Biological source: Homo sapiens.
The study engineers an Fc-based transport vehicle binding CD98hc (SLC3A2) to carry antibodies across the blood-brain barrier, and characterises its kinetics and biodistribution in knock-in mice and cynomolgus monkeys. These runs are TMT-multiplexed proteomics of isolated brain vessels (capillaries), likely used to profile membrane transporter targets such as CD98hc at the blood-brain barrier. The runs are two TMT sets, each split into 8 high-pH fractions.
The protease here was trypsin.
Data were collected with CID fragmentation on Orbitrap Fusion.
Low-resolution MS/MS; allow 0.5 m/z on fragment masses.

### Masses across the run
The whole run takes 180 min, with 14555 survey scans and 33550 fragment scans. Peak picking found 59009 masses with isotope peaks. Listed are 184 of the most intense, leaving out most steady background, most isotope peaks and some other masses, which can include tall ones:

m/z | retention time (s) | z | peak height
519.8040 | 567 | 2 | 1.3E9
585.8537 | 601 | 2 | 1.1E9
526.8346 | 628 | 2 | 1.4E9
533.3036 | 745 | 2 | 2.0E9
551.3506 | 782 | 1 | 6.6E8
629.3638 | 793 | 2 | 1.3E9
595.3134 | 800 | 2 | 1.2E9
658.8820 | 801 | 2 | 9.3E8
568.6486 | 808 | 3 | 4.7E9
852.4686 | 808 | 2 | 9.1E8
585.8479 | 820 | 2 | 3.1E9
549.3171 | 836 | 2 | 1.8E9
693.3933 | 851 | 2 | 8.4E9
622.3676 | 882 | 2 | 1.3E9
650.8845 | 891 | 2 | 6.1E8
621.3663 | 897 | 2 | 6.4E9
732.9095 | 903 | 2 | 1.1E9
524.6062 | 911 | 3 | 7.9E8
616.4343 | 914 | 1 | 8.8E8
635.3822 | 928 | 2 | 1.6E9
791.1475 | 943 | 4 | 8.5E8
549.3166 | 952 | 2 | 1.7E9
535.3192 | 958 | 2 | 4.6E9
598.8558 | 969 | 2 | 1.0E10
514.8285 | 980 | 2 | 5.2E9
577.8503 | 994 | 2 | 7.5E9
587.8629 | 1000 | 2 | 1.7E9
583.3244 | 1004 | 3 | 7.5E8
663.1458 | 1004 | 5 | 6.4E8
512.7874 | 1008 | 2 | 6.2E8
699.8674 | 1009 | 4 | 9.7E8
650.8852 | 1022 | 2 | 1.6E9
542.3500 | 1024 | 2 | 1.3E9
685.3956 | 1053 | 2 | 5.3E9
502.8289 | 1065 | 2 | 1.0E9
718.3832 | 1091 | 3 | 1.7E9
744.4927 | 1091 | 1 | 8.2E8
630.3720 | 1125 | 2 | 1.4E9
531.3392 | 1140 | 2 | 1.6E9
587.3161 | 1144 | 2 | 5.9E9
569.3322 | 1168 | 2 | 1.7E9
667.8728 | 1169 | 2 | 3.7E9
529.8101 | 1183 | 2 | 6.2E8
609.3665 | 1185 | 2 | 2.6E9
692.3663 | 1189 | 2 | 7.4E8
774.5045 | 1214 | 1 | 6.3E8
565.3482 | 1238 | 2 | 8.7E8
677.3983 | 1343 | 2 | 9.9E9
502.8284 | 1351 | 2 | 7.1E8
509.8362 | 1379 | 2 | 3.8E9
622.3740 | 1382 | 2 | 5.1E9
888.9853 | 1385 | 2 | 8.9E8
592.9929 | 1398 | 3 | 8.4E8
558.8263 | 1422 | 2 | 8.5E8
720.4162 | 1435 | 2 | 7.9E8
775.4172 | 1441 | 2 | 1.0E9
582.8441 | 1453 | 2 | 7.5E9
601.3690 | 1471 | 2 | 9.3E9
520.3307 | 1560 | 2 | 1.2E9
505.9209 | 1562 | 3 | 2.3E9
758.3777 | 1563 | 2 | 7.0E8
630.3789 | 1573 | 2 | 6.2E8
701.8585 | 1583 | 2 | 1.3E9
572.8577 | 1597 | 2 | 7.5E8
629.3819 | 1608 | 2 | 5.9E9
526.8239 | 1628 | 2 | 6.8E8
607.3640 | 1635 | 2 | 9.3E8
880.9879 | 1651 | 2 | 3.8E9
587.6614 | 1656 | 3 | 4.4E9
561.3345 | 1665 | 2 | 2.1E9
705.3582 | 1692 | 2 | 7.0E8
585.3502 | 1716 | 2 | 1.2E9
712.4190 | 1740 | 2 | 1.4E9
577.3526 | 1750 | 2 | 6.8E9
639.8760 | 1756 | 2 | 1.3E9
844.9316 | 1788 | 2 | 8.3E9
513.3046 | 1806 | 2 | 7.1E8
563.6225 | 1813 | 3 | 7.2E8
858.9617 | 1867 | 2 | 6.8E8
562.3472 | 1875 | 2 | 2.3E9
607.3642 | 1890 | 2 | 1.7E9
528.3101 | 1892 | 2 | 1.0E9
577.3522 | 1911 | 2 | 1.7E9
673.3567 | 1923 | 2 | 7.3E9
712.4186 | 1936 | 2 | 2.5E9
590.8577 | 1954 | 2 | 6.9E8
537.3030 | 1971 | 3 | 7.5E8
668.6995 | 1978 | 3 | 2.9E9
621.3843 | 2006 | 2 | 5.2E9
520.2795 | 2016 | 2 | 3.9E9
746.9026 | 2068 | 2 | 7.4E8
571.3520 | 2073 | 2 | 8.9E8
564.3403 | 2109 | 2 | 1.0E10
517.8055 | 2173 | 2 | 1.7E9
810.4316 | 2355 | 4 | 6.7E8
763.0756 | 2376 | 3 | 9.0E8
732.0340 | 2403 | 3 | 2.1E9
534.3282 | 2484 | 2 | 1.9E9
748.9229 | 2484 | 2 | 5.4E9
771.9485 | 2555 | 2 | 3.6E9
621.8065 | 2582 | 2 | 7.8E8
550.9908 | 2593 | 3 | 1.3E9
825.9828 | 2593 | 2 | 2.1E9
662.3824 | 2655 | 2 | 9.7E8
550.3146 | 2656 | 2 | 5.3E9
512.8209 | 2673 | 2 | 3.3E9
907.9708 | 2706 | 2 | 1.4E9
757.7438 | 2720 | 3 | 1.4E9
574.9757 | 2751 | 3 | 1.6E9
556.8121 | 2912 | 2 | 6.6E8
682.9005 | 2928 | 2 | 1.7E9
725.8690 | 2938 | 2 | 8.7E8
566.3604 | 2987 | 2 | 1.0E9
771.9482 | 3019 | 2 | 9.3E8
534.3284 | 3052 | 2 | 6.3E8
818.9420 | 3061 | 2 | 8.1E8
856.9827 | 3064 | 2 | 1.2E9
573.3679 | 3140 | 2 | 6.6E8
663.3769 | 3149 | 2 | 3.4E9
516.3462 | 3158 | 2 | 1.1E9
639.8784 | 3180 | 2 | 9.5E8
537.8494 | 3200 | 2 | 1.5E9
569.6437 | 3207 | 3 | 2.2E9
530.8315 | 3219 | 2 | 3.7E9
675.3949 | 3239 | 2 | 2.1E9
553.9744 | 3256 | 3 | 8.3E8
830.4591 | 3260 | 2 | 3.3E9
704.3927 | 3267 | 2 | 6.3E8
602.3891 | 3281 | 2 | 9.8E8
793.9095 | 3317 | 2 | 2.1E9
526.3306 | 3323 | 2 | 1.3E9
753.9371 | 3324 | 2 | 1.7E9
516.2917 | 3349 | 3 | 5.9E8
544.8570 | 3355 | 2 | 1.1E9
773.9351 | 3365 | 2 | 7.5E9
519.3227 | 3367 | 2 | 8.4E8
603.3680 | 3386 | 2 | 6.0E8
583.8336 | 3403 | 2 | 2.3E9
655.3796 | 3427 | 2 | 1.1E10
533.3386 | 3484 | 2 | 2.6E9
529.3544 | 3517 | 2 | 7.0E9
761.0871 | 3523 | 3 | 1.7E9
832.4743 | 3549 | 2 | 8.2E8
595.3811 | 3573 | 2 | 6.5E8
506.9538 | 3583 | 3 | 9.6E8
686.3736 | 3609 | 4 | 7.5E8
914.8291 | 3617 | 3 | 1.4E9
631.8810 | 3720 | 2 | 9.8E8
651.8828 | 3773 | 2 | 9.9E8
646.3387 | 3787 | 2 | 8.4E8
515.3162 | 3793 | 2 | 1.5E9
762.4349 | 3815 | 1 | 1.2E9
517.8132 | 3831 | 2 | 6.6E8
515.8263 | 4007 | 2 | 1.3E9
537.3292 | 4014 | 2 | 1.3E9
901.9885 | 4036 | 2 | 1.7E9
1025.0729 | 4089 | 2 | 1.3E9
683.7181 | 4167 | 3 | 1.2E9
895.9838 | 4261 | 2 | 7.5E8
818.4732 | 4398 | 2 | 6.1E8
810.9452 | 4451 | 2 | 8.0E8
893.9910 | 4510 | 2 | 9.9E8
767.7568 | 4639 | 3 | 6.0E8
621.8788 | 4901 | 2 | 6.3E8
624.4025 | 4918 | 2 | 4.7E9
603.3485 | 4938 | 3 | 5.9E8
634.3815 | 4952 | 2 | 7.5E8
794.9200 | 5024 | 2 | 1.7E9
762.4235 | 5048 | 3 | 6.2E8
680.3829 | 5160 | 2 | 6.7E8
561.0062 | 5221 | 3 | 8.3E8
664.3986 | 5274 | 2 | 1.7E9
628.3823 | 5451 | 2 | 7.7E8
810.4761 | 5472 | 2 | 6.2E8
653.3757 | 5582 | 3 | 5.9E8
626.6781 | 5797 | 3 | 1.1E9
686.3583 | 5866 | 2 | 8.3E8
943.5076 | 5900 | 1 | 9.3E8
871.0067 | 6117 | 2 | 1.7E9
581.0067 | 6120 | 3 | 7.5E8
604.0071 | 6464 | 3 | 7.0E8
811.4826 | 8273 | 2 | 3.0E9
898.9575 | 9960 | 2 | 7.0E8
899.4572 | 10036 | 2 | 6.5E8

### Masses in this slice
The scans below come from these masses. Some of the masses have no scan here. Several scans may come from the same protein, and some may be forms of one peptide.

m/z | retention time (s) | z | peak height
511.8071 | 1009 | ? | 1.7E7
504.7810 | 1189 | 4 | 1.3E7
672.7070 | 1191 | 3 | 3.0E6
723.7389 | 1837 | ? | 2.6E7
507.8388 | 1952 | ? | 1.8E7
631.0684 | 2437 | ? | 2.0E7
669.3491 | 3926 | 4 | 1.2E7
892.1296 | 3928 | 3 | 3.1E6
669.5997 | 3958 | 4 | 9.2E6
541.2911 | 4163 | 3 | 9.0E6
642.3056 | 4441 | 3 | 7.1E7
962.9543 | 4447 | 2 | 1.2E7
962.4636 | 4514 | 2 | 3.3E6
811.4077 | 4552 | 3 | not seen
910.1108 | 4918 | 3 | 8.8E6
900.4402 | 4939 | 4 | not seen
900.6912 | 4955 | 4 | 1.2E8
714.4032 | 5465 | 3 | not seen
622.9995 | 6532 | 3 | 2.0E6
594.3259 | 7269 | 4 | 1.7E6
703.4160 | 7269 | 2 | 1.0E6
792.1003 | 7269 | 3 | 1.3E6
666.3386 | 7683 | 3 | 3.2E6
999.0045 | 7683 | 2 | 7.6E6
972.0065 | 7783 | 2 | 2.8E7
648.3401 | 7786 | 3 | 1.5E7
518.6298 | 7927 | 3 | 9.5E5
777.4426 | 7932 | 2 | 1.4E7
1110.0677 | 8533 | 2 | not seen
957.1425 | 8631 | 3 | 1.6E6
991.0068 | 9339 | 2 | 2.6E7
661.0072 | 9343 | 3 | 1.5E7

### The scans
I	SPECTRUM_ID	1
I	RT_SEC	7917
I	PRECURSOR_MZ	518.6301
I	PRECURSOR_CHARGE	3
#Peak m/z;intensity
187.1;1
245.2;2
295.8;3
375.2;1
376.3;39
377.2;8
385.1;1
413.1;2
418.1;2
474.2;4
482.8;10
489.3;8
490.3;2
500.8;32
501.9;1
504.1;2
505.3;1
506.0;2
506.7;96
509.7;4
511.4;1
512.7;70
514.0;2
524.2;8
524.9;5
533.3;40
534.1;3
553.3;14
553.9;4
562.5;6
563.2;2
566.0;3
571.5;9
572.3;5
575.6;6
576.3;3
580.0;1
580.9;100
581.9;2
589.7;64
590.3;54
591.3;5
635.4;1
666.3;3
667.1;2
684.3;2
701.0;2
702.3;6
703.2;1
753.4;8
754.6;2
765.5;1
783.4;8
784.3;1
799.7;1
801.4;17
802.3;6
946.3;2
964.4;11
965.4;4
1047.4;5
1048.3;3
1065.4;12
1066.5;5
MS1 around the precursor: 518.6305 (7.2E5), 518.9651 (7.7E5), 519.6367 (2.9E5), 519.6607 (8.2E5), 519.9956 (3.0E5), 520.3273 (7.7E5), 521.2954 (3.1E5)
Annotation: 376.3 -> y1 +K[+229.1629]; 489.3 -> y2 +I; 590.3 -> y3 +T; 753.4 -> y4 +Y; 562.5 -> y8 2+; 702.3 -> b7; 801.4 -> b8 +V; 964.4 -> b9 +Y; 482.8 -> b9 2+; 1065.4 -> b10 +T; 533.3 -> b10 2+; 589.7 -> b11 2+ +I; 572.3 -> y3-H2O; 553.3 -> y8-H2O 2+; 783.4 -> b8-H2O; 1047.4 -> b10-H2O; 524.2 -> b10-H2O 2+; 580.9 -> b11-H2O 2+; 512.7 -> precursor-H2O 3+; 377.2 -> y1 iso1; 490.3 -> y2 iso1; 591.3 -> y3 iso1; 703.2 -> b7 iso1; 754.6 -> y4 iso1; 784.3 -> b8-H2O iso1; 802.3 -> b8 iso1; 965.4 -> b9 iso1; 1048.3 -> b10-H2O iso1; 1066.5 -> b10 iso1
Call: EGPFGTLVYTIK[+229.1629] [0.99]

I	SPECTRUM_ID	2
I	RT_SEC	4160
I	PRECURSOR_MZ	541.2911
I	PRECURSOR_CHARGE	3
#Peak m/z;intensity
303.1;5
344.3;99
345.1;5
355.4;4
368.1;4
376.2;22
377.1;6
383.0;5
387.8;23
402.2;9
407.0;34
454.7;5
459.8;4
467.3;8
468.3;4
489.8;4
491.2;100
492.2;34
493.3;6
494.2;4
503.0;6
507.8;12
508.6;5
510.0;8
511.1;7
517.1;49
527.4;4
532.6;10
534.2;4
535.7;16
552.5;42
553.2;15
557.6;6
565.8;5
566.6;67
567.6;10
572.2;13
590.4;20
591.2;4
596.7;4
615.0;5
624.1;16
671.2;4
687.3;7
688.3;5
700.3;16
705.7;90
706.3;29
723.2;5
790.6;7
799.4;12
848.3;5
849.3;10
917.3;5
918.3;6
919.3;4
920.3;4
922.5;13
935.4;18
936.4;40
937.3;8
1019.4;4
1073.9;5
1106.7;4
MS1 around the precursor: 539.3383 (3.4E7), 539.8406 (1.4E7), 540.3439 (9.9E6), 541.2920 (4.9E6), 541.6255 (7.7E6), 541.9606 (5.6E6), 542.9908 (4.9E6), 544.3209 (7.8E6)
Annotation: 376.2 -> y1 +K[+229.1629]; 517.1 -> y8 2+; 590.4 -> b4; 566.6 -> b9 2+; 624.1 -> b11 2+ +GG; 507.8 -> y8-H2O 2+; 572.2 -> b4-H2O; 402.2 -> b2 or y6 2+; 377.1 -> y1 iso1; 591.2 -> b4 iso1
Call: [+229.1629]-ATMGTENTPGGK[+229.1629] [0.40]

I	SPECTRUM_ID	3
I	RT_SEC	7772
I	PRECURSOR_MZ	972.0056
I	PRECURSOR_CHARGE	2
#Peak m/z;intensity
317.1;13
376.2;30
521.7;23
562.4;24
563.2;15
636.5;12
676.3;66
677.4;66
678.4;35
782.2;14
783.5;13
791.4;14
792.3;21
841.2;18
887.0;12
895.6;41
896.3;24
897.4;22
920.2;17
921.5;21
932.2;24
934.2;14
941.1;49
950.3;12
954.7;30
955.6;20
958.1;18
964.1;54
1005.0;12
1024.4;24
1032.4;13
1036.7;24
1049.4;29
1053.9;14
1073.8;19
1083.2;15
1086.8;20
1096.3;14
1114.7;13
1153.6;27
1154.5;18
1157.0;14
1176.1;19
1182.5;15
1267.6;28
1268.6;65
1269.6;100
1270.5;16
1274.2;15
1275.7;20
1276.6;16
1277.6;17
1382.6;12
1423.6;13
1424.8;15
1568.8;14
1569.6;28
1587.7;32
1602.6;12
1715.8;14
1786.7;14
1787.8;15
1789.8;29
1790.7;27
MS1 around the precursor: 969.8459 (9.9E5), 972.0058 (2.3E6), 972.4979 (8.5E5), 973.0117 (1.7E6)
Annotation: 376.2 -> y1 +K[+229.1629]; 562.4 -> y2 +W; 676.3 -> y3 +N; 791.4 -> y4 +D; 1275.7 -> y8; 1569.6 -> y10 +FF; 317.1 -> b1 +[+229.1629]-S; 782.2 -> b5; 895.6 -> b6 +L; 1267.6 -> b9 +QED; 1276.6 -> y8 iso1
Call: [+229.1629]-SGFFNLQEDNWK[+229.1629] [0.99]

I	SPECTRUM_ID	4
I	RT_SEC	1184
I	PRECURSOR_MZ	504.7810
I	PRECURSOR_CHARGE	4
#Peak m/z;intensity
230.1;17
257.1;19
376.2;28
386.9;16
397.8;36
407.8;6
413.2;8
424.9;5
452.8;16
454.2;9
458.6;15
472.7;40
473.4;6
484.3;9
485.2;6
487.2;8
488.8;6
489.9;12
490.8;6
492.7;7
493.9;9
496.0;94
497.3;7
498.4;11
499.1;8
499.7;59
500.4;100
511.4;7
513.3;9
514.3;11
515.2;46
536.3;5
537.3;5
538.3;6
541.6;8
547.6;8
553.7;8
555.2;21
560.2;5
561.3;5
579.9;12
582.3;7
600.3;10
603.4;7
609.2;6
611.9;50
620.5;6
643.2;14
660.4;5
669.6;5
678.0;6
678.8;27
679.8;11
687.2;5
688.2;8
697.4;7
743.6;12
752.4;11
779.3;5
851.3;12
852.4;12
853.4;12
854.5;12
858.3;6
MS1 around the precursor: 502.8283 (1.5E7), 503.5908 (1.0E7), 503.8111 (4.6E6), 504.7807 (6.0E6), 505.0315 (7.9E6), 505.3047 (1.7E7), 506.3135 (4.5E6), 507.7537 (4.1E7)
Annotation: 376.2 -> y1 +K[+229.1629]; 513.3 -> y2 +H; 257.1 -> y2 2+; 600.3 -> y3 +S; 697.4 -> y4 +P; 397.8 -> y5 2+ +P; 454.2 -> y6 2+ +L; 511.4 -> y7 2+ +N; 579.9 -> y8 2+ +H; 514.3 -> b3 +[+229.1629]-GNI; 643.2 -> b4 +E; 858.3 -> b6 +TN; 498.4 -> b7 2+ +H; 555.2 -> b8 2+ +N; 611.9 -> b9 2+ +L; 660.4 -> b10 2+ +P; 582.3 -> y3-H2O; 497.3 -> b3-NH3; 752.4 -> b12 2+ or y11 2+; 500.4 -> precursor-H2O 4+
Call: [+229.1629]-GNIETNHNLPPSHK[+229.1629] [0.99]

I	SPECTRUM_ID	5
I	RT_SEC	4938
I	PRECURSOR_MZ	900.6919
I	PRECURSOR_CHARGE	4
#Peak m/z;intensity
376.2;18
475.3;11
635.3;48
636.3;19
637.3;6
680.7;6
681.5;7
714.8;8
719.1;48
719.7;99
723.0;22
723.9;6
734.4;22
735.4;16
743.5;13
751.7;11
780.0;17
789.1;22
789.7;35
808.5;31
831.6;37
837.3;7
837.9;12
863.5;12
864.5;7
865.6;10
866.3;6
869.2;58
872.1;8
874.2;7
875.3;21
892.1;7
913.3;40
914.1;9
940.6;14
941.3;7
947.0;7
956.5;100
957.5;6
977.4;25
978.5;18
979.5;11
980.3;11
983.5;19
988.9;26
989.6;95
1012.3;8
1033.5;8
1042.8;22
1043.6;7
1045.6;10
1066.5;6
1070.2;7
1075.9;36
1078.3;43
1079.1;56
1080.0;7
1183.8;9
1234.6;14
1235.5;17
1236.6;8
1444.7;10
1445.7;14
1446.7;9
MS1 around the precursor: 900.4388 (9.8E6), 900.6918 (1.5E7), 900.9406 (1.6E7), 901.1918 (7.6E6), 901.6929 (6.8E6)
Annotation: 376.2 -> y1 +K[+229.1629]; 475.3 -> y2 +V; 635.3 -> y3 +C[+57.0215]; 734.4 -> y4 +V; 863.5 -> y5 +E; 977.4 -> y6 +N; 1234.6 -> y9 +GSL; 1444.7 -> y11 +PI; 723.0 -> y11 2+; 743.5 -> b11 2+; 872.1 -> b13 2+ +PC[+57.0215]; 940.6 -> b14 2+ +H; 680.7 -> b15 3+ +C[+57.0215]; 1078.3 -> b16 2+ +D; 719.1 -> b16 3+; 751.7 -> b17 3+ +P; 789.1 -> b18 3+ +I; 808.5 -> b19 3+ +G; 837.3 -> b20 3+ +S; 988.9 -> b24 3+; 636.3 -> y3 iso1; 864.5 -> y5 iso1; 978.5 -> y6 iso1
Call: [+229.1629]-GVSPNYPRPC[+57.0215]QPC[+57.0215]HC[+57.0215]DPIGSLNEVC[+57.0215]VK[+229.1629] picked at isotope +1 [0.85]

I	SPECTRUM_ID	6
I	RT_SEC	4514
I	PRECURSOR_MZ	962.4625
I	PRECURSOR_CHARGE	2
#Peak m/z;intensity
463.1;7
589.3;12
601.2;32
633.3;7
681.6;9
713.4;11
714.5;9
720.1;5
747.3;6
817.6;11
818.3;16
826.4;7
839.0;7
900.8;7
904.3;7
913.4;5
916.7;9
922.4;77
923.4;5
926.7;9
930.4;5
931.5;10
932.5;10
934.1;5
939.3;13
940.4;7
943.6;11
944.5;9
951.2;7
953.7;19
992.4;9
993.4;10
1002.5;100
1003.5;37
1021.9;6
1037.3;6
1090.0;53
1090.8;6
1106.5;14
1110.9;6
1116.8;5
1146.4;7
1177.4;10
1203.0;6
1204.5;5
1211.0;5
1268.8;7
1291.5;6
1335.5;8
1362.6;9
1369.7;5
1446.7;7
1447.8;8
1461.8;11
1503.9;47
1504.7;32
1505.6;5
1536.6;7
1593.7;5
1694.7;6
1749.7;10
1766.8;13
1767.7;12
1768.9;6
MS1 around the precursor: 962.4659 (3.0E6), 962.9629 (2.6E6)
Annotation: 463.1 -> y3 +C[+57.0215]QR; 633.3 -> y5 +AV; 747.3 -> y6 +N; 818.3 -> y7 +A; 931.5 -> y8 +L; 1002.5 -> y9 +A; 1204.5 -> y11 +SD; 1335.5 -> y12 +M; 1536.6 -> y14 +SN; 589.3 -> b4; 720.1 -> b5 +M; 922.4 -> b7 +SD; 993.4 -> b8 +A; 1106.5 -> b9 +L; 1177.4 -> b10 +A; 1291.5 -> b11 +N; 1362.6 -> b12 +A; 1461.8 -> b13 +V; 1749.7 -> b15 +C[+57.0215]Q; 913.4 -> y8-H2O; 904.3 -> b7-H2O; 953.7 -> precursor-H2O 2+; 923.4 -> b7 iso1; 1003.5 -> y9 iso1
Call: [+229.1629]-TGSNMSDALANAVC[+57.0215]QR [0.99]

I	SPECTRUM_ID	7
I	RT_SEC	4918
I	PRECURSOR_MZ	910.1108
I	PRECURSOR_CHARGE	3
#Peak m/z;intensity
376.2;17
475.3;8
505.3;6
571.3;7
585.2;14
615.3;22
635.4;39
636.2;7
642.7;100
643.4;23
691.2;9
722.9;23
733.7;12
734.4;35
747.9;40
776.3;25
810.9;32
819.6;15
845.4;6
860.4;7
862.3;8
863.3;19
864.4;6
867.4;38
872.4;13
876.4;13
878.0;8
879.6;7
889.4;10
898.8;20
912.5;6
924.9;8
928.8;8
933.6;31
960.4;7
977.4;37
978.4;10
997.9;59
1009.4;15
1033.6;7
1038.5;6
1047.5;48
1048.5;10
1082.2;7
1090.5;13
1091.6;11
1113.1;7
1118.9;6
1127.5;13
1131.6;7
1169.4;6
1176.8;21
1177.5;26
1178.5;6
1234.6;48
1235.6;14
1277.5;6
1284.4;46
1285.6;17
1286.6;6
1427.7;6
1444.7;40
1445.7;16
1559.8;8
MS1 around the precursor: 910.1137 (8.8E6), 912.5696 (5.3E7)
Annotation: 376.2 -> y1 +K[+229.1629]; 475.3 -> y2 +V; 635.4 -> y3 +C[+57.0215]; 734.4 -> y4 +V; 863.3 -> y5 +E; 977.4 -> y6 +N; 1090.5 -> y7 +L; 1234.6 -> y9 +GS; 1444.7 -> y11 +PI; 722.9 -> y11 2+; 1559.8 -> y12 +D; 860.4 -> y13 2+ +C[+57.0215]; 928.8 -> y14 2+ +H; 615.3 -> b3 +[+229.1629]-PC[+57.0215]Q; 872.4 -> b5 +PC[+57.0215]; 1009.4 -> b6 +H; 505.3 -> b6 2+; 1169.4 -> b7 +C[+57.0215]; 585.2 -> b7 2+; 1284.4 -> b8 +D; 642.7 -> b8 2+; 691.2 -> b9 2+ +P; 747.9 -> b10 2+ +I; 776.3 -> b11 2+ +G; 819.6 -> b12 2+ +S; 876.4 -> b13 2+ +L; 933.6 -> b14 2+ +N; 997.9 -> b15 2+ +E; 1047.5 -> b16 2+ +V; 1127.5 -> b17 2+ +C[+57.0215]; 1176.8 -> b18 2+ +V; 845.4 -> y5-H2O; 960.4 -> y6-NH3; 1427.7 -> y11-NH3; 810.9 -> b12-H2O 2+; 867.4 -> b13-H2O 2+; 1038.5 -> b16-H2O 2+; 924.9 -> b14-NH3 2+ or b14-H2O 2+; 636.2 -> y3 iso1; 864.4 -> y5 iso1; 978.4 -> y6 iso1; 1091.6 -> y7 iso1; 1235.6 -> y9 iso1; 1285.6 -> b8 iso1; 1445.7 -> y11 iso1
Call: [+229.1629]-PC[+57.0215]QPC[+57.0215]HC[+57.0215]DPIGSLNEVC[+57.0215]VK[+229.1629] [0.99]

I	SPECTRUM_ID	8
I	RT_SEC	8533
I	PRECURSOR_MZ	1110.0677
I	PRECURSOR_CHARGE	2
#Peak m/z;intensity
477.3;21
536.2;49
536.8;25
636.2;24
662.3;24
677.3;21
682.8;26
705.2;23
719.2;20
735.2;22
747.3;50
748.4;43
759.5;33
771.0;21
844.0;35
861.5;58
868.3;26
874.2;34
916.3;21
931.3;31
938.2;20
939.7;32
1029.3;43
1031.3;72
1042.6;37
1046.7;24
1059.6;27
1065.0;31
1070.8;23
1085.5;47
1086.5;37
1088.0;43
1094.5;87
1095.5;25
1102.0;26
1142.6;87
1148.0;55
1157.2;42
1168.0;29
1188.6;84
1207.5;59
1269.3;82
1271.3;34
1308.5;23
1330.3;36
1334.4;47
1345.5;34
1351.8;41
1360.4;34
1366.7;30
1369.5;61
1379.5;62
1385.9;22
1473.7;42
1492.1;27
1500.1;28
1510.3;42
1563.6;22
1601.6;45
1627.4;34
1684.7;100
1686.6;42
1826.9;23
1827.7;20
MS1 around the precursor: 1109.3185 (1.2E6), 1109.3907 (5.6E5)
Annotation: 536.2 -> y2 +C[+57.0215]K[+229.1629]; 868.3 -> y5 +C[+57.0215]GD; 1031.3 -> y6 +Y; 1826.9 -> y13; 747.3 -> b4; 931.3 -> b6 +LA; 1059.6 -> b7 +Q; 1188.6 -> b8 +E; 1351.8 -> b9 +Y; 1102.0 -> precursor-NH3 2+; 1827.7 -> y13 iso1
Call: [+229.1629]-YILQLAQEYC[+57.0215]GDC[+57.0215]K[+229.1629] [0.99]

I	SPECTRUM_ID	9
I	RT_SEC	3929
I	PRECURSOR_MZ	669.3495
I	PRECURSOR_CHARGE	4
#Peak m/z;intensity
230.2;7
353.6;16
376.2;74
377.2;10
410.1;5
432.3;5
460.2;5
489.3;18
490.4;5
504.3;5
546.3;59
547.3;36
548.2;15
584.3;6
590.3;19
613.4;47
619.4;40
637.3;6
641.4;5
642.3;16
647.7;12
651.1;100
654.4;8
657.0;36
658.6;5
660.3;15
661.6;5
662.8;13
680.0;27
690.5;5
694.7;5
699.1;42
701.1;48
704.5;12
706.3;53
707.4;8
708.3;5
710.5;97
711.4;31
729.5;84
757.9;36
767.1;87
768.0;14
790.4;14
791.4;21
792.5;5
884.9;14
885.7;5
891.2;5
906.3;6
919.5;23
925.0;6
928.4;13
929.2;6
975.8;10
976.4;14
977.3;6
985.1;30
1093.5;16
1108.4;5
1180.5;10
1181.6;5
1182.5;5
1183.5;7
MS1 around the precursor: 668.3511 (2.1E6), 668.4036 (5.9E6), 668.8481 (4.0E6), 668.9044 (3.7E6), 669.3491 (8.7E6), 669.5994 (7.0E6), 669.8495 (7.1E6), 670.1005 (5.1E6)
Annotation: 376.2 -> y1 +K[+229.1629]; 489.3 -> y2 +L; 546.3 -> y3 +G; 706.3 -> y4 +C[+57.0215]; 353.6 -> y4 2+; 906.3 -> y6 +SL; 884.9 -> b13 2+; 590.3 -> b13 3+; 928.4 -> b14 2+ +S; 619.4 -> b14 3+; 985.1 -> b15 2+ +L; 657.0 -> b15 3+; 1093.5 -> b17 2+ +C[+57.0215]G; 729.5 -> b17 3+; 710.5 -> b4 or b16 3+; 767.1 -> b18 3+ or y18 3+; 976.4 -> b15-NH3 2+ or b15-H2O 2+; 490.4 -> y2 iso1; 707.4 -> y4 iso1
Call: [+229.1629]-M[+15.9949]PHVQYIHTEASESLC[+57.0215]GLK[+229.1629] [0.99]

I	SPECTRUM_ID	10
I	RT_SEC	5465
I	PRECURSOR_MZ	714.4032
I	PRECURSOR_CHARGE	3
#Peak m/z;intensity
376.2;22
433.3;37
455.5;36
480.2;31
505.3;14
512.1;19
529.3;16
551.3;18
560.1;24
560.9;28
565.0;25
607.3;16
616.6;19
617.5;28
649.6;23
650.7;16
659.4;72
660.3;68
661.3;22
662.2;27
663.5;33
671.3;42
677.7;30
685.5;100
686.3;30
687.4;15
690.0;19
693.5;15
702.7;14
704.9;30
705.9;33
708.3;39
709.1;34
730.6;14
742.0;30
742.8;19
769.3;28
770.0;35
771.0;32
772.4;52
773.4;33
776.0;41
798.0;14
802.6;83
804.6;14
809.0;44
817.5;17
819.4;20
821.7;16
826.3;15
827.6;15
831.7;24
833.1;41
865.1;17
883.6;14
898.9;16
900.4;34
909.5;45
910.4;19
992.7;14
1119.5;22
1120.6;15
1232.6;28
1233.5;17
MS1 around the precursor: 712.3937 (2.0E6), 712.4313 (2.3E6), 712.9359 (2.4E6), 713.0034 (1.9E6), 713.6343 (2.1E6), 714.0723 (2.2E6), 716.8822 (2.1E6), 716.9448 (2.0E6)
Annotation: 659.4 -> y6; 772.4 -> y7 +I; 909.5 -> y8 +H; 455.5 -> y8 2+; 512.1 -> y9 2+ +I; 662.2 -> y12 2+ +NGE; 831.7 -> y15 2+ +PLE; 900.4 -> y16 2+ +H; 480.2 -> b2 +[+229.1629]-IH; 819.4 -> b5 +PLE; 1119.5 -> b8 +NGE; 560.1 -> b8 2+; 1232.6 -> b9 +I; 685.5 -> b10 2+ +H; 742.0 -> b11 2+ +I; 898.9 -> b14 2+ +SLI; 551.3 -> b8-H2O 2+; 708.3 -> precursor-H2O 3+; 773.4 -> y7 iso1; 910.4 -> y8 iso1; 1120.6 -> b8 iso1; 1233.5 -> b9 iso1
Call: [+229.1629]-IHPLENGEIHISLINGR [0.99]

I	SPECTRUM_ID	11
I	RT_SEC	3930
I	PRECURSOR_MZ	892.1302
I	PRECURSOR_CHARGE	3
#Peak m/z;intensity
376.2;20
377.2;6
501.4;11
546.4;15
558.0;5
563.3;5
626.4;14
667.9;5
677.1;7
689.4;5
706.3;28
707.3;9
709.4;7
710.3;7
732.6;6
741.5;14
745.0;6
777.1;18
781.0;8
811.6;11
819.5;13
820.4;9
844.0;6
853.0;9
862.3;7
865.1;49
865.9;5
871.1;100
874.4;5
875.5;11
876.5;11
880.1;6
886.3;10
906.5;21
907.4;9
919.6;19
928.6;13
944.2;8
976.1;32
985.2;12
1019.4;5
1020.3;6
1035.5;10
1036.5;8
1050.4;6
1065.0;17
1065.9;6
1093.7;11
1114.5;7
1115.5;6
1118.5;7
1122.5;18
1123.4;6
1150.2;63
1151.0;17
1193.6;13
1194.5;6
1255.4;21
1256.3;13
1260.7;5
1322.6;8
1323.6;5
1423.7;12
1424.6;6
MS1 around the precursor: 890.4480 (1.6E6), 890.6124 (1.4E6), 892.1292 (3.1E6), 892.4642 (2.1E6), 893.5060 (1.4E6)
Same neutral mass as scan 9, at another charge and at about the same time. Recurring here: that scan's b14 2+, b15 2+, b17 2+, y1, y3, y4 and y6.
Annotation: 376.2 -> y1 +K[+229.1629]; 546.4 -> y3 +GL; 706.3 -> y4 +C[+57.0215]; 819.5 -> y5 +L; 906.5 -> y6 +S; 1035.5 -> y7 +E; 1122.5 -> y8 +S; 1193.6 -> y9 +A; 1322.6 -> y10 +E; 1423.7 -> y11 +T; 781.0 -> y12 2+ +H; 501.4 -> b6 2+; 1114.5 -> b7 +I; 626.4 -> b8 2+ +H; 677.1 -> b9 2+ +T; 741.5 -> b10 2+ +E; 777.1 -> b11 2+ +A; 928.6 -> b14 2+ +SES; 985.2 -> b15 2+ +L; 1065.0 -> b16 2+ +C[+57.0215]; 1093.7 -> b17 2+ +G; 1150.2 -> b18 2+ +L; 689.4 -> y4-NH3; 667.9 -> b9-H2O 2+; 976.1 -> b15-H2O 2+; 886.3 -> precursor-H2O 3+; 707.3 -> y4 iso1; 907.4 -> y6 iso1; 1036.5 -> y7 iso1; 1115.5 -> b7 iso1; 1123.4 -> y8 iso1; 1194.5 -> y9 iso1; 1323.6 -> y10 iso1; 1424.6 -> y11 iso1
Call: [+229.1629]-M[+15.9949]PHVQYIHTEASESLC[+57.0215]GLK[+229.1629] [0.99]

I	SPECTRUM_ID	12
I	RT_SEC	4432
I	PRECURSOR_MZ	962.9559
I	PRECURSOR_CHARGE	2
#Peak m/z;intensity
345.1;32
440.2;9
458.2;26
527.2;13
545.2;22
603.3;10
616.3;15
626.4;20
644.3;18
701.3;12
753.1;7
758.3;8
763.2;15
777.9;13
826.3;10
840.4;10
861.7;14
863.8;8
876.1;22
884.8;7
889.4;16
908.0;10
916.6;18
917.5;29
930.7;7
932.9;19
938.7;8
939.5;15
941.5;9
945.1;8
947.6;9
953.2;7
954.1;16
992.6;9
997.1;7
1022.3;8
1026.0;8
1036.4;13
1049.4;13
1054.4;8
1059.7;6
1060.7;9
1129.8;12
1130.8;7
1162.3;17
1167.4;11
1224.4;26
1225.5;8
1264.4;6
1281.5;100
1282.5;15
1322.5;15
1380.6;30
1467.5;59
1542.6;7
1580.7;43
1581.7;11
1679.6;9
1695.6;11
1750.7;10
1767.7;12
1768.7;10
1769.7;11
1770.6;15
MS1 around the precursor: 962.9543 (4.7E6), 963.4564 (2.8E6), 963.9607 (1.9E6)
Annotation: 603.3 -> y5; 763.2 -> y6 +C[+57.0215]; 1036.4 -> y8 +C[+57.0215]I; 1167.4 -> y9 +M; 1224.4 -> y10 +G; 1281.5 -> y11 +G; 1380.6 -> y12 +V; 1467.5 -> y13 +S; 1580.7 -> y14 +I; 345.1 -> b1 +[+229.1629]-D; 458.2 -> b2 +I; 545.2 -> b3 +S; 644.3 -> b4 +V; 701.3 -> b5 +G; 758.3 -> b6 +G; 889.4 -> b7 +M; 1049.4 -> b8 +C[+57.0215]; 1322.5 -> b10 +IC[+57.0215]; 1542.6 -> b12 +YG; 1679.6 -> b13 +H; 840.4 -> b13 2+; 1750.7 -> b14 +A; 876.1 -> b14 2+; 1264.4 -> y11-NH3; 527.2 -> b3-H2O; 626.4 -> b4-H2O; 616.3 -> a4; 440.2 -> y4 or b2-H2O; 954.1 -> precursor-H2O 2+; 1225.5 -> y10 iso1; 1282.5 -> y11 iso1; 1581.7 -> y14 iso1
Call: [+229.1629]-DISVGGMC[+57.0215]IC[+57.0215]YGHAR [0.99]

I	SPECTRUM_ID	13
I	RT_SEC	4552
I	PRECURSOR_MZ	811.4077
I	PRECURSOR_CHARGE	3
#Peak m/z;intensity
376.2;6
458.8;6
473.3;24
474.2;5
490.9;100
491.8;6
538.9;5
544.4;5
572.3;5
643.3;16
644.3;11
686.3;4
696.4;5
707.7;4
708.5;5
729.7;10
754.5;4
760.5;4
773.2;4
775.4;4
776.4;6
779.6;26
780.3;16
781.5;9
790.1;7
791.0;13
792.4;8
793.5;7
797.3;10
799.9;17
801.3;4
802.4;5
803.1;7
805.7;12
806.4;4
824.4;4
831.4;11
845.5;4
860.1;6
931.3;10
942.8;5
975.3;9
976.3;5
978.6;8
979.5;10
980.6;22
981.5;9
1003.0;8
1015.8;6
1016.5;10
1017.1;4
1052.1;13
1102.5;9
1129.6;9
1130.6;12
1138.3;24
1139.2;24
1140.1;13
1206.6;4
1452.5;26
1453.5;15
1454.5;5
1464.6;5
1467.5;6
Annotation: 376.2 -> y1 +K[+229.1629]; 473.3 -> y2 +P; 776.4 -> y4 +FR; 490.9 -> y6 2+ +GF; 729.7 -> y10 2+; 931.3 -> y13 2+ +NC[+57.0215]E; 1016.5 -> y15 2+ +GI; 572.3 -> b4; 686.3 -> b5 +N; 975.3 -> b7 +C[+57.0215]E; 538.9 -> b8 2+ +T; 1452.5 -> b11 +C[+57.0215]TD; 544.4 -> a4; 980.6 -> y6 or b15 2+; 805.7 -> precursor-H2O 3+; 474.2 -> y2 iso1; 976.3 -> b7 iso1; 1453.5 -> b11 iso1
Call: [+229.1629]-TAGINC[+57.0215]ETC[+57.0215]TDGFFRPK[+229.1629] [0.99]

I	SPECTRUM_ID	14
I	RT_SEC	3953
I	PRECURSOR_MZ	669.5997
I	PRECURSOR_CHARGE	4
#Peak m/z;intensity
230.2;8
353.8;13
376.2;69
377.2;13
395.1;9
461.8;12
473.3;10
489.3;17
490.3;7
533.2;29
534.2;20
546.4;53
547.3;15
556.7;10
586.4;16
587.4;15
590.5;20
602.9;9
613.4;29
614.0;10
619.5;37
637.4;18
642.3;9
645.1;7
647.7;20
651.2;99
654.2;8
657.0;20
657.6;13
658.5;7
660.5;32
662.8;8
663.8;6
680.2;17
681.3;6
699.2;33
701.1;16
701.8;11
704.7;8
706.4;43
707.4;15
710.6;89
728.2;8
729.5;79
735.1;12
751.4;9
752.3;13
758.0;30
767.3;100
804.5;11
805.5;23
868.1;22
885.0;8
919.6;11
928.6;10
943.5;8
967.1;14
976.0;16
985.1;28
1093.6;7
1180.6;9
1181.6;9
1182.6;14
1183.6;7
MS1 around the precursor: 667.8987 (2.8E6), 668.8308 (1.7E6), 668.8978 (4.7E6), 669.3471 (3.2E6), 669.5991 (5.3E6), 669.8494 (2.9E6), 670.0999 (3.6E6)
Annotation: 376.2 -> y1 +K[+229.1629]; 489.3 -> y2 +L; 546.4 -> y3 +G; 706.4 -> y4 +C[+57.0215]; 353.8 -> y4 2+; 885.0 -> b13 2+; 928.6 -> b14 2+ +S; 619.5 -> b14 3+; 985.1 -> b15 2+ +L; 710.6 -> b16 3+ +C[+57.0215]; 1093.6 -> b17 2+ +G; 729.5 -> b17 3+; 767.3 -> b18 3+ +L; 976.0 -> b15-H2O 2+; 490.3 -> y2 iso1; 547.3 -> y3 iso1; 707.4 -> y4 iso1
Call: [+229.1629]-M[+15.9949]PHVQYIHTEASESLC[+57.0215]GLK[+229.1629] picked at isotope +1 [0.80]; alternatively [+229.1629]-MP[+15.9949]HVQYIHTEASESLC[+57.0215]GLK[+229.1629] picked at isotope +1 [0.20]
The doubt is over which residue is modified.

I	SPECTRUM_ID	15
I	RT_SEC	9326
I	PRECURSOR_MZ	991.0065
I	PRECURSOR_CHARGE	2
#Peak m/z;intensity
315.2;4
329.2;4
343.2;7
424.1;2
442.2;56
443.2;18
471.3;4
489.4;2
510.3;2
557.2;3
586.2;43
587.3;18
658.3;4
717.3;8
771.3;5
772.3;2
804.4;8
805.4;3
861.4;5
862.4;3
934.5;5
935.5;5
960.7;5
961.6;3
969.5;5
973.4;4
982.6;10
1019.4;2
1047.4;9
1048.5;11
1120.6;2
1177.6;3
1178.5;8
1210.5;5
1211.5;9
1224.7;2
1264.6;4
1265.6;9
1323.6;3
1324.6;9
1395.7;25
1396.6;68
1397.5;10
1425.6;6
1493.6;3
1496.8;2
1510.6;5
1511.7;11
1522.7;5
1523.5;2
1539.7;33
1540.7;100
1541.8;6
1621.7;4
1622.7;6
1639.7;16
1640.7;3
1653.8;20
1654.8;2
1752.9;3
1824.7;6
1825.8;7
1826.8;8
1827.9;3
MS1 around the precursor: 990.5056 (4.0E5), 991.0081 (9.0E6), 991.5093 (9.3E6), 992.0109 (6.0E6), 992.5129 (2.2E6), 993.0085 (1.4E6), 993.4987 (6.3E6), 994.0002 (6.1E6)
Annotation: 329.2 -> y3 +PGR; 442.2 -> y4 +L; 557.2 -> y5 +D; 658.3 -> y6 +T; 771.3 -> y7 +L; 934.5 -> y8 +Y; 1120.6 -> y9 +W; 1177.6 -> y10 +G; 1264.6 -> y11 +S; 1395.7 -> y12 +M; 1510.6 -> y13 +D; 343.2 -> b1 +[+229.1629]-I; 471.3 -> b2 +Q; 586.2 -> b3 +D; 717.3 -> b4 +M; 804.4 -> b5 +S; 861.4 -> b6 +G; 1047.4 -> b7 +W; 1210.5 -> b8 +Y; 1323.6 -> b9 +L; 1539.7 -> b11 +TD; 1493.6 -> y13-NH3; 1621.7 -> y14-NH3; 1522.7 -> b11-NH3; 315.2 -> a1; 1019.4 -> a7; 1396.6 -> a10; 1511.7 -> a11; 587.3 -> b3 iso1; 772.3 -> y7 iso1; 805.4 -> b5 iso1; 862.4 -> b6 iso1
Call: [+229.1629]-IQDMSGWYLTDLPGR [0.99]

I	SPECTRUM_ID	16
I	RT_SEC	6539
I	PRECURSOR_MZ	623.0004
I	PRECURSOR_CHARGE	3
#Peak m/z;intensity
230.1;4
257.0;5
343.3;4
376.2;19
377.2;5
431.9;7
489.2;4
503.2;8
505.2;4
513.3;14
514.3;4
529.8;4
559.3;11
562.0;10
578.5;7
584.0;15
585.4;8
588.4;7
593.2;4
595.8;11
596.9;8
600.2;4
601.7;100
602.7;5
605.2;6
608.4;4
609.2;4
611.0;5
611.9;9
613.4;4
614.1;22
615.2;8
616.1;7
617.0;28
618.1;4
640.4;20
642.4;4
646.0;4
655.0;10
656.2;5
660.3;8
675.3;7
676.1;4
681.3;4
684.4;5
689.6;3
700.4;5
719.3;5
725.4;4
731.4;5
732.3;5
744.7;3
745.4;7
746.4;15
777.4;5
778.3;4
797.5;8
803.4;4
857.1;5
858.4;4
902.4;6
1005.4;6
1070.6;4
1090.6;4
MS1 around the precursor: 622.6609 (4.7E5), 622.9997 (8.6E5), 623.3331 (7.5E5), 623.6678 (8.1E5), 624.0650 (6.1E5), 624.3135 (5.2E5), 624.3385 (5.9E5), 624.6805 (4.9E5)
Annotation: 376.2 -> y1 +K[+229.1629]; 513.3 -> y2 +H; 731.4 -> y4 +FA; 562.0 -> y7 2+ +LM[+15.9949]M; 655.0 -> y9 2+ +AD; 559.3 -> b3 +[+229.1629]-TLN[+0.9840]; 745.4 -> b5 +AD; 503.2 -> b7 2+ +LM[+15.9949]; 642.4 -> b9 2+ +MF; 746.4 -> b11 2+ +AH; 617.0 -> precursor-H2O 3+; 377.2 -> y1 iso1; 514.3 -> y2 iso1
Call: [+229.1629]-TLN[+0.9840]ADLM[+15.9949]MFAHK[+229.1629] [0.95]

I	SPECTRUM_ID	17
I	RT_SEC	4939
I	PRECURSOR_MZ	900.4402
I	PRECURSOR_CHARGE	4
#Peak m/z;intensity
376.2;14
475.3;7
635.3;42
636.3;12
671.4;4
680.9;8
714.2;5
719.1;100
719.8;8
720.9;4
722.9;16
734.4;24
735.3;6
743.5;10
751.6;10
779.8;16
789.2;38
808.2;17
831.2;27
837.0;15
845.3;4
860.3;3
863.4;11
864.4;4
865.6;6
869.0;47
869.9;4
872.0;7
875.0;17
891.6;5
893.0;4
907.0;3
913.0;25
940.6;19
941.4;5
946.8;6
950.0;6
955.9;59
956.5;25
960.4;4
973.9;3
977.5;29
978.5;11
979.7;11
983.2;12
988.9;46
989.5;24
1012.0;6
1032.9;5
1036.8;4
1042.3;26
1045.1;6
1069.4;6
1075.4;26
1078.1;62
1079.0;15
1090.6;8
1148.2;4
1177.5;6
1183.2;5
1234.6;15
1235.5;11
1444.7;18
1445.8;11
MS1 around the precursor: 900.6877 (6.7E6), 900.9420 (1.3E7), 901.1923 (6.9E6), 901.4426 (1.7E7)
Relative to scan 7, this peptide measures about 870.42 Da heavier. The peaks in common include that scan's y4, y5, y6, y7, y9, y11, y11 2+ and y13 2+. Moved by the same mass, divided by the ion's charge: scan 7's b6 2+ to 940.6 (b14 2+ here), b8 2+ to 1078.1 (b16 2+ here), b10 2+ to 1183.2 (b18 2+ here).
Annotation: 376.2 -> y1 +K[+229.1629]; 475.3 -> y2 +V; 635.3 -> y3 +C[+57.0215]; 734.4 -> y4 +V; 863.4 -> y5 +E; 977.5 -> y6 +N; 1090.6 -> y7 +L; 1177.5 -> y8 +S; 1234.6 -> y9 +G; 1444.7 -> y11 +PI; 722.9 -> y11 2+; 860.3 -> y13 2+ +C[+57.0215]D; 743.5 -> b11 2+; 872.0 -> b13 2+ +PC[+57.0215]; 940.6 -> b14 2+ +H; 680.9 -> b15 3+ +C[+57.0215]; 1078.1 -> b16 2+ +D; 719.1 -> b16 3+; 751.6 -> b17 3+ +P; 1183.2 -> b18 2+ +I; 789.2 -> b18 3+; 808.2 -> b19 3+ +G; 837.0 -> b20 3+ +S; 875.0 -> b21 3+ +L; 913.0 -> b22 3+ +N; 955.9 -> b23 3+ +E; 988.9 -> b24 3+ +V; 1042.3 -> b25 3+ +C[+57.0215]; 1075.4 -> b26 3+ +V; 845.3 -> y5-H2O; 960.4 -> y6-NH3; 636.3 -> y3 iso1; 735.3 -> y4 iso1; 864.4 -> y5 iso1; 978.5 -> y6 iso1; 1235.5 -> y9 iso1; 1445.8 -> y11 iso1
Call: [+229.1629]-GVSPNYPRPC[+57.0215]QPC[+57.0215]HC[+57.0215]DPIGSLNEVC[+57.0215]VK[+229.1629] [0.99]

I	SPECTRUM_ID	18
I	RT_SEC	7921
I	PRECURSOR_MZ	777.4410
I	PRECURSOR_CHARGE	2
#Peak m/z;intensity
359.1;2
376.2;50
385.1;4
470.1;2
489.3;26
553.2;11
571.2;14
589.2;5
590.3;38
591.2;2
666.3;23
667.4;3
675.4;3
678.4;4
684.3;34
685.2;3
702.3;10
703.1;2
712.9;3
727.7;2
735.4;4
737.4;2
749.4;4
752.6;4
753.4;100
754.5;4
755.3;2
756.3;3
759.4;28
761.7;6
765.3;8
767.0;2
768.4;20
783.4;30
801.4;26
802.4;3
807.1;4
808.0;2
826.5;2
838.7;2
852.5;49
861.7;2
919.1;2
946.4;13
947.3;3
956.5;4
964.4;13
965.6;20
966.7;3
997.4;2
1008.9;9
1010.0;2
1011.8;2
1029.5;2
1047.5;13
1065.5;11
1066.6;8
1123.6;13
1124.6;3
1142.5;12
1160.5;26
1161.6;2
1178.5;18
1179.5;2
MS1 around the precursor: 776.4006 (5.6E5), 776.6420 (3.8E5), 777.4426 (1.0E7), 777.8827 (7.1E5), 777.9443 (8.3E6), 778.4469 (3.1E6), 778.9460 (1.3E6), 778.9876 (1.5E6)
The same neutral mass as scan 1, at another charge and at about the same time. Recurring here: scan 1's b7, b8, b9, b10, y1, y2, y3 and y4.
Annotation: 376.2 -> y1 +K[+229.1629]; 489.3 -> y2 +I; 590.3 -> y3 +T; 753.4 -> y4 +Y; 852.5 -> y5 +V; 965.6 -> y6 +L; 1123.6 -> y8 +GT; 712.9 -> y11 2+ +GPF; 589.2 -> b6; 702.3 -> b7 +L; 801.4 -> b8 +V; 964.4 -> b9 +Y; 1065.5 -> b10 +T; 1178.5 -> b11 +I; 735.4 -> y4-H2O; 470.1 -> b5-H2O; 571.2 -> b6-H2O; 783.4 -> b8-H2O; 946.4 -> b9-H2O; 1047.5 -> b10-H2O; 1160.5 -> b11-H2O; 684.3 -> b7-H2O or y10 2+; 768.4 -> precursor-H2O 2+; 591.2 -> y3 iso1; 754.5 -> y4 iso1; 802.4 -> b8 iso1; 947.3 -> b9-H2O iso1; 966.7 -> y6 iso1; 1124.6 -> y8 iso1; 1161.6 -> b11-H2O iso1; 1179.5 -> b11 iso1
Call: EGPFGTLVYTIK[+229.1629] [0.99]

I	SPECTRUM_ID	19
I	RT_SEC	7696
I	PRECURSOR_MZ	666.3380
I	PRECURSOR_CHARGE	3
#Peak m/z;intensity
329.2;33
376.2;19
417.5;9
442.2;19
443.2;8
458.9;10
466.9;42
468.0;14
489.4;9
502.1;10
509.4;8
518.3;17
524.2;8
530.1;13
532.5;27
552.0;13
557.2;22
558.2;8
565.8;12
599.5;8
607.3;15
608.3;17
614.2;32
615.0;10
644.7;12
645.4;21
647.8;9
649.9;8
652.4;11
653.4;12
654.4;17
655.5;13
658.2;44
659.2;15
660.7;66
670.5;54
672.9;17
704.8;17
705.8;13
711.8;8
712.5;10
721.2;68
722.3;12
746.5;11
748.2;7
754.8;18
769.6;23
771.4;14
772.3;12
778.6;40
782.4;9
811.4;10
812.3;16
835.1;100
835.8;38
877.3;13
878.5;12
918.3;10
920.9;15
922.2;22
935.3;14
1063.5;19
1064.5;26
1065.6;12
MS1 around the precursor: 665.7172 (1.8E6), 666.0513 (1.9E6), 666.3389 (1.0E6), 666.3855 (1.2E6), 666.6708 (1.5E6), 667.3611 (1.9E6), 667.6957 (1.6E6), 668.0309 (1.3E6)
Relative to scan 15, this peptide measures about 15.99 Da heavier. Shared peaks include scan 15's y3, y4, y5, y6 and y7. Shifted by that mass: scan 15's b7 to 1063.5.
Annotation: 329.2 -> y3 +PGR; 442.2 -> y4 +L; 557.2 -> y5 +D; 658.2 -> y6 +T; 771.4 -> y7 +L; 1063.5 -> b7; 614.2 -> b8 2+ +Y; 670.5 -> b9 2+ +L; 721.2 -> b10 2+ +T; 778.6 -> b11 2+ +D; 835.1 -> b12 2+ +L; 711.8 -> b10-H2O 2+; 659.2 -> y6 iso1
Call: [+229.1629]-IQDM[+15.9949]SGWYLTDLPGR [0.99]

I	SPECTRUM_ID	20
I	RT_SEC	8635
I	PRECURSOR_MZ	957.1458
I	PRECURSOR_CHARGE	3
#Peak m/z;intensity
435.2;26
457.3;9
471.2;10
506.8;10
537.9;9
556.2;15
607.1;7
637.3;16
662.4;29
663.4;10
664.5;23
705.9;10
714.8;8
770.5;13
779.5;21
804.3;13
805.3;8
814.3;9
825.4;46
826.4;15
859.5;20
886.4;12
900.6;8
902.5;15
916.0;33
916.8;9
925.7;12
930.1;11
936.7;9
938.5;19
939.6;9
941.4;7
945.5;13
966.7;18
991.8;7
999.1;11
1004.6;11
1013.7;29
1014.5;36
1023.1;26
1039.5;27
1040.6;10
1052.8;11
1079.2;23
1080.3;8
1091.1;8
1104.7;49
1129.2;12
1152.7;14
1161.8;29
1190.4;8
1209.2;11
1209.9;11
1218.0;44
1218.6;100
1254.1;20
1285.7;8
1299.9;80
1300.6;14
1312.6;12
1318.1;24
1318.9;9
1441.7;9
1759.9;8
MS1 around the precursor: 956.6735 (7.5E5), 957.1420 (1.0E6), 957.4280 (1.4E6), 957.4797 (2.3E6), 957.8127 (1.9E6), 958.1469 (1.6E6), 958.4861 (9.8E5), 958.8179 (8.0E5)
Annotation: 435.2 -> y3 +YPR; 662.4 -> y5 +NI; 825.4 -> y6 +Y; 938.5 -> y7 +L; 1039.5 -> y8 +T; 1312.6 -> y10 +C[+57.0215]L; 1441.7 -> y11 +E; 804.3 -> b4; 941.4 -> b5 +H; 471.2 -> b5 2+; 506.8 -> b6 2+ +A; 556.2 -> b7 2+ +V; 607.1 -> b8 2+ +T; 664.5 -> b9 2+ +D; 714.8 -> b10 2+ +T; 779.5 -> b11 2+ +E; 859.5 -> b12 2+ +C[+57.0215]; 916.0 -> b13 2+ +L; 966.7 -> b14 2+ +T; 1023.1 -> b15 2+ +L; 1104.7 -> b16 2+ +Y; 1161.8 -> b17 2+ +N; 1218.0 -> b18 2+ +I; 1299.9 -> b19 2+ +Y; 705.9 -> b10-H2O 2+; 770.5 -> b11-H2O 2+; 1209.2 -> b18-H2O 2+; 1014.5 -> b15-H2O 2+ or b15-NH3 2+; 1152.7 -> y9 or b17-H2O 2+; 663.4 -> y5 iso1; 805.3 -> b4 iso1; 826.4 -> y6 iso1; 939.6 -> y7 iso1; 1040.6 -> y8 iso1
Call: [+229.1629]-PWQYHAVTDTEC[+57.0215]LTLYNIYPR [0.99]

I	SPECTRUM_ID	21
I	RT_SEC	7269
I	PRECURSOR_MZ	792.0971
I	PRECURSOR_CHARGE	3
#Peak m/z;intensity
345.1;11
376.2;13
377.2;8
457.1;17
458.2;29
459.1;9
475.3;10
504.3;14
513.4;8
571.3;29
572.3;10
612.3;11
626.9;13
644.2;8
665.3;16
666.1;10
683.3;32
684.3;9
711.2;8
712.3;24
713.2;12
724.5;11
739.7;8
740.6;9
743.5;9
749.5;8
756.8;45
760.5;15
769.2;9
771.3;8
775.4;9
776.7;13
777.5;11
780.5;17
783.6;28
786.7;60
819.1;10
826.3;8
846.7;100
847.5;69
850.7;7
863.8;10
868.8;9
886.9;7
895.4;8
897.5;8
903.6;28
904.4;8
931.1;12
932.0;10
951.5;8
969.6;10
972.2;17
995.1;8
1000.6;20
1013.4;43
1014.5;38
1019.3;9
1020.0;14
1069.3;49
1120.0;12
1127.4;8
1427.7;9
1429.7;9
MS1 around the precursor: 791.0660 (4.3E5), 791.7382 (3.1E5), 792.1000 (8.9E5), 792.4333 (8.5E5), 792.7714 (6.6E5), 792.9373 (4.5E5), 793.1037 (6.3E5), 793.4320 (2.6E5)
Annotation: 376.2 -> y1 +K[+229.1629]; 475.3 -> y2 +V; 612.3 -> y3 +H; 969.6 -> y6 +LML; 626.9 -> y9 2+ +GPE; 712.3 -> y11 2+ +GI; 513.4 -> y12 3+ +D; 846.7 -> y14 2+ +PG; 1019.3 -> y17 2+ +TMI; 780.5 -> b7; 458.2 -> y2-NH3; 951.5 -> y6-H2O; 665.3 -> b6-H2O; 683.3 -> b6 or y10 2+; 459.1 -> y2-NH3 iso1
Call: HTVTMIPGDGIGPELMLHVK[+229.1629] [0.99]

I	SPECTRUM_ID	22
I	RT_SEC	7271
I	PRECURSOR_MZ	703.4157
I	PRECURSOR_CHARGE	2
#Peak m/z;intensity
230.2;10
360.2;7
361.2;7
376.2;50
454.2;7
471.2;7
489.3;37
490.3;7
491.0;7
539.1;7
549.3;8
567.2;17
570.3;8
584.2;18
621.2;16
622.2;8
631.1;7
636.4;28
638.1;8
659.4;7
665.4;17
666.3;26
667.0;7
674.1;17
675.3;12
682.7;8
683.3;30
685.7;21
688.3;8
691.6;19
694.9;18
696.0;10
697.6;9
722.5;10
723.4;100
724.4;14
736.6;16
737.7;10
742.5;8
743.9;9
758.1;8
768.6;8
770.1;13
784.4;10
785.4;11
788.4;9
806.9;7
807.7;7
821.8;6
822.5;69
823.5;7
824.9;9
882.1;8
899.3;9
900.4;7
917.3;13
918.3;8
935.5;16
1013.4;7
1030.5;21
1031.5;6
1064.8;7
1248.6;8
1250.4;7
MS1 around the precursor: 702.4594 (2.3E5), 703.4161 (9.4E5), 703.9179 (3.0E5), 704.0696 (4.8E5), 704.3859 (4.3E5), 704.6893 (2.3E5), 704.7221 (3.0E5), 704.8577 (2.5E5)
Annotation: 376.2 -> y1 +K[+229.1629]; 489.3 -> y2 +L; 636.4 -> y3 +F; 723.4 -> y4 +S; 822.5 -> y5 +V; 935.5 -> y6 +I; 471.2 -> b5; 584.2 -> b6 +I; 683.3 -> b7 +V; 917.3 -> b9 +SF; 1030.5 -> b10 +L; 454.2 -> b5-NH3; 567.2 -> b6-NH3; 665.4 -> b7-H2O; 666.3 -> b7-NH3; 1013.4 -> b10-NH3; 490.3 -> y2 iso1; 724.4 -> y4 iso1; 823.5 -> y5 iso1; 918.3 -> b9 iso1; 1031.5 -> b10 iso1
Call: LGGNEIVSFLK[+229.1629] [0.99]

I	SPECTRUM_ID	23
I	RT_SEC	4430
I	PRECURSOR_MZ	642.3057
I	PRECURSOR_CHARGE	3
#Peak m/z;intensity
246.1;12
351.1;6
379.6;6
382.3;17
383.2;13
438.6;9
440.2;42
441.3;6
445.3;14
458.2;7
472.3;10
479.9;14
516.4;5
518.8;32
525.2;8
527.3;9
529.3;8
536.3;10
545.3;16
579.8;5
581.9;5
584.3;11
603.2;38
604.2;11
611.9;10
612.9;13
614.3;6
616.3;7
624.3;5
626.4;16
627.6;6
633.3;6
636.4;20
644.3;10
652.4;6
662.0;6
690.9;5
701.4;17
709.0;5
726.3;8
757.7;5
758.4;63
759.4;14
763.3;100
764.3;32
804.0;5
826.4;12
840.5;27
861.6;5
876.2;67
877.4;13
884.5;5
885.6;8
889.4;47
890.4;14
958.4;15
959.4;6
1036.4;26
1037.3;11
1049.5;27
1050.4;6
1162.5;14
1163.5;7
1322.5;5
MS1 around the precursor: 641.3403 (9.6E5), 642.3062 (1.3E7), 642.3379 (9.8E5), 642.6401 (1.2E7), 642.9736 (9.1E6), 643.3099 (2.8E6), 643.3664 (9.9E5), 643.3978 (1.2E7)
Same neutral mass as scan 12, in a different charge state and at about the same time. The peaks in common include that scan's b6, b7, b8, b10, b13 2+, y5, y6 and y8.
Annotation: 246.1 -> y2 +AR; 383.2 -> y3 +H; 440.2 -> y4 +G; 603.2 -> y5 +Y; 763.3 -> y6 +C[+57.0215]; 382.3 -> y6 2+; 438.6 -> y7 2+ +I; 1036.4 -> y8 +C[+57.0215]; 518.8 -> y8 2+; 584.3 -> y9 2+ +M; 612.9 -> y10 2+ +G; 690.9 -> y12 2+ +VG; 458.2 -> b2 +[+229.1629]-DI; 545.3 -> b3 +S; 644.3 -> b4 +V; 701.4 -> b5 +G; 351.1 -> b5 2+; 758.4 -> b6 +G; 889.4 -> b7 +M; 445.3 -> b7 2+; 1049.5 -> b8 +C[+57.0215]; 525.2 -> b8 2+; 1162.5 -> b9 +I; 581.9 -> b9 2+; 1322.5 -> b10 +C[+57.0215]; 662.0 -> b10 2+; 840.5 -> b13 2+ +YGH; 527.3 -> b3-H2O; 626.4 -> b4-H2O; 516.4 -> b8-H2O 2+; 616.3 -> a4; 876.2 -> y7 or b14 2+; 636.4 -> precursor-H2O 3+; 441.3 -> y4 iso1; 604.2 -> y5 iso1; 759.4 -> b6 iso1; 764.3 -> y6 iso1; 890.4 -> b7 iso1; 1037.3 -> y8 iso1; 1050.4 -> b8 iso1; 1163.5 -> b9 iso1
Call: [+229.1629]-DISVGGMC[+57.0215]IC[+57.0215]YGHAR [0.99]

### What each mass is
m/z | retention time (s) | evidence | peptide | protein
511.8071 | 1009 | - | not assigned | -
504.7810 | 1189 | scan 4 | [+229.1629]-GNIETNHNLPPSHK[+229.1629] | IDH3G
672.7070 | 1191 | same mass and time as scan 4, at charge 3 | [+229.1629]-GNIETNHNLPPSHK[+229.1629] | IDH3G
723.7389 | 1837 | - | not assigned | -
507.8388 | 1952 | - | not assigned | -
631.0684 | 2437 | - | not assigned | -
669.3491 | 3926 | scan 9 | [+229.1629]-M[+15.9949]PHVQYIHTEASESLC[+57.0215]GLK[+229.1629] | TIMP3
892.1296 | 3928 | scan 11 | [+229.1629]-M[+15.9949]PHVQYIHTEASESLC[+57.0215]GLK[+229.1629] | TIMP3
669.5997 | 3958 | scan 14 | [+229.1629]-M[+15.9949]PHVQYIHTEASESLC[+57.0215]GLK[+229.1629] picked at isotope +1 (site uncertain) | TIMP3
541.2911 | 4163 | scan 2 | [+229.1629]-ATMGTENTPGGK[+229.1629] (only a guess) | SLCO2B1, if the peptide is right
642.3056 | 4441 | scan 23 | [+229.1629]-DISVGGMC[+57.0215]IC[+57.0215]YGHAR | LAMA2
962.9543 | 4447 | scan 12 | [+229.1629]-DISVGGMC[+57.0215]IC[+57.0215]YGHAR | LAMA2
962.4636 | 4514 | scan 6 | [+229.1629]-TGSNMSDALANAVC[+57.0215]QR | LIMS2
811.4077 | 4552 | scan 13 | [+229.1629]-TAGINC[+57.0215]ETC[+57.0215]TDGFFRPK[+229.1629] | LAMA2
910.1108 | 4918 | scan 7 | [+229.1629]-PC[+57.0215]QPC[+57.0215]HC[+57.0215]DPIGSLNEVC[+57.0215]VK[+229.1629] | LAMA2
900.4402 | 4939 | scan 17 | [+229.1629]-GVSPNYPRPC[+57.0215]QPC[+57.0215]HC[+57.0215]DPIGSLNEVC[+57.0215]VK[+229.1629] | LAMA2
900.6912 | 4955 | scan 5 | [+229.1629]-GVSPNYPRPC[+57.0215]QPC[+57.0215]HC[+57.0215]DPIGSLNEVC[+57.0215]VK[+229.1629] picked at isotope +1 | LAMA2
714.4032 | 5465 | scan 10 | [+229.1629]-IHPLENGEIHISLINGR | LAMA2
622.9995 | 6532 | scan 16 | [+229.1629]-TLN[+0.9840]ADLM[+15.9949]MFAHK[+229.1629] | LAMA2
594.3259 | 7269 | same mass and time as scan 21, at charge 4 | HTVTMIPGDGIGPELMLHVK[+229.1629] | IDH3G
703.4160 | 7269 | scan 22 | LGGNEIVSFLK[+229.1629] | DPM1
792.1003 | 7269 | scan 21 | HTVTMIPGDGIGPELMLHVK[+229.1629] | IDH3G
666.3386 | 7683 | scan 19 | [+229.1629]-IQDM[+15.9949]SGWYLTDLPGR | LAMA2
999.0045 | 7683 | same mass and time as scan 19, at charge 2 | [+229.1629]-IQDM[+15.9949]SGWYLTDLPGR | LAMA2
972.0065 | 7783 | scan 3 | [+229.1629]-SGFFNLQEDNWK[+229.1629] | LAMA2
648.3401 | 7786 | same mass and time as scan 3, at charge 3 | [+229.1629]-SGFFNLQEDNWK[+229.1629] | LAMA2
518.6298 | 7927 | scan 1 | EGPFGTLVYTIK[+229.1629] | TIMP3
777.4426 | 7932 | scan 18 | EGPFGTLVYTIK[+229.1629] | TIMP3
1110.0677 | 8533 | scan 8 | [+229.1629]-YILQLAQEYC[+57.0215]GDC[+57.0215]K[+229.1629] | UBR4
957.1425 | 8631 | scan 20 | [+229.1629]-PWQYHAVTDTEC[+57.0215]LTLYNIYPR | LAMA2
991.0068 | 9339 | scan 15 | [+229.1629]-IQDMSGWYLTDLPGR | LAMA2
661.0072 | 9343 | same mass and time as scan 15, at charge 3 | [+229.1629]-IQDMSGWYLTDLPGR | LAMA2

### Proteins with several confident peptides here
- Scans 1, 9, 11, 14 and 18: 2 peptides of Metalloproteinase inhibitor 3 (TIMP3, P35625). These scans cover residues 54-65 and 76-94 of its 211 residues.
- Scans 3, 5, 7, 10, 12, 13, 15, 16, 17, 19, 20 and 23: 9 peptides of Laminin subunit alpha-2 (LAMA2, P24043). These scans cover residues 165-185, 206-222, 250-261, 280-294, 385-428, 502-513 and 537-551 of its 3122 residues.
- Scans 4 and 21: 2 peptides of Isocitrate dehydrogenase [NAD] subunit gamma, mitochondrial (IDH3G, P51553). These scans cover residues 55-74 and 116-129 of its 393 residues.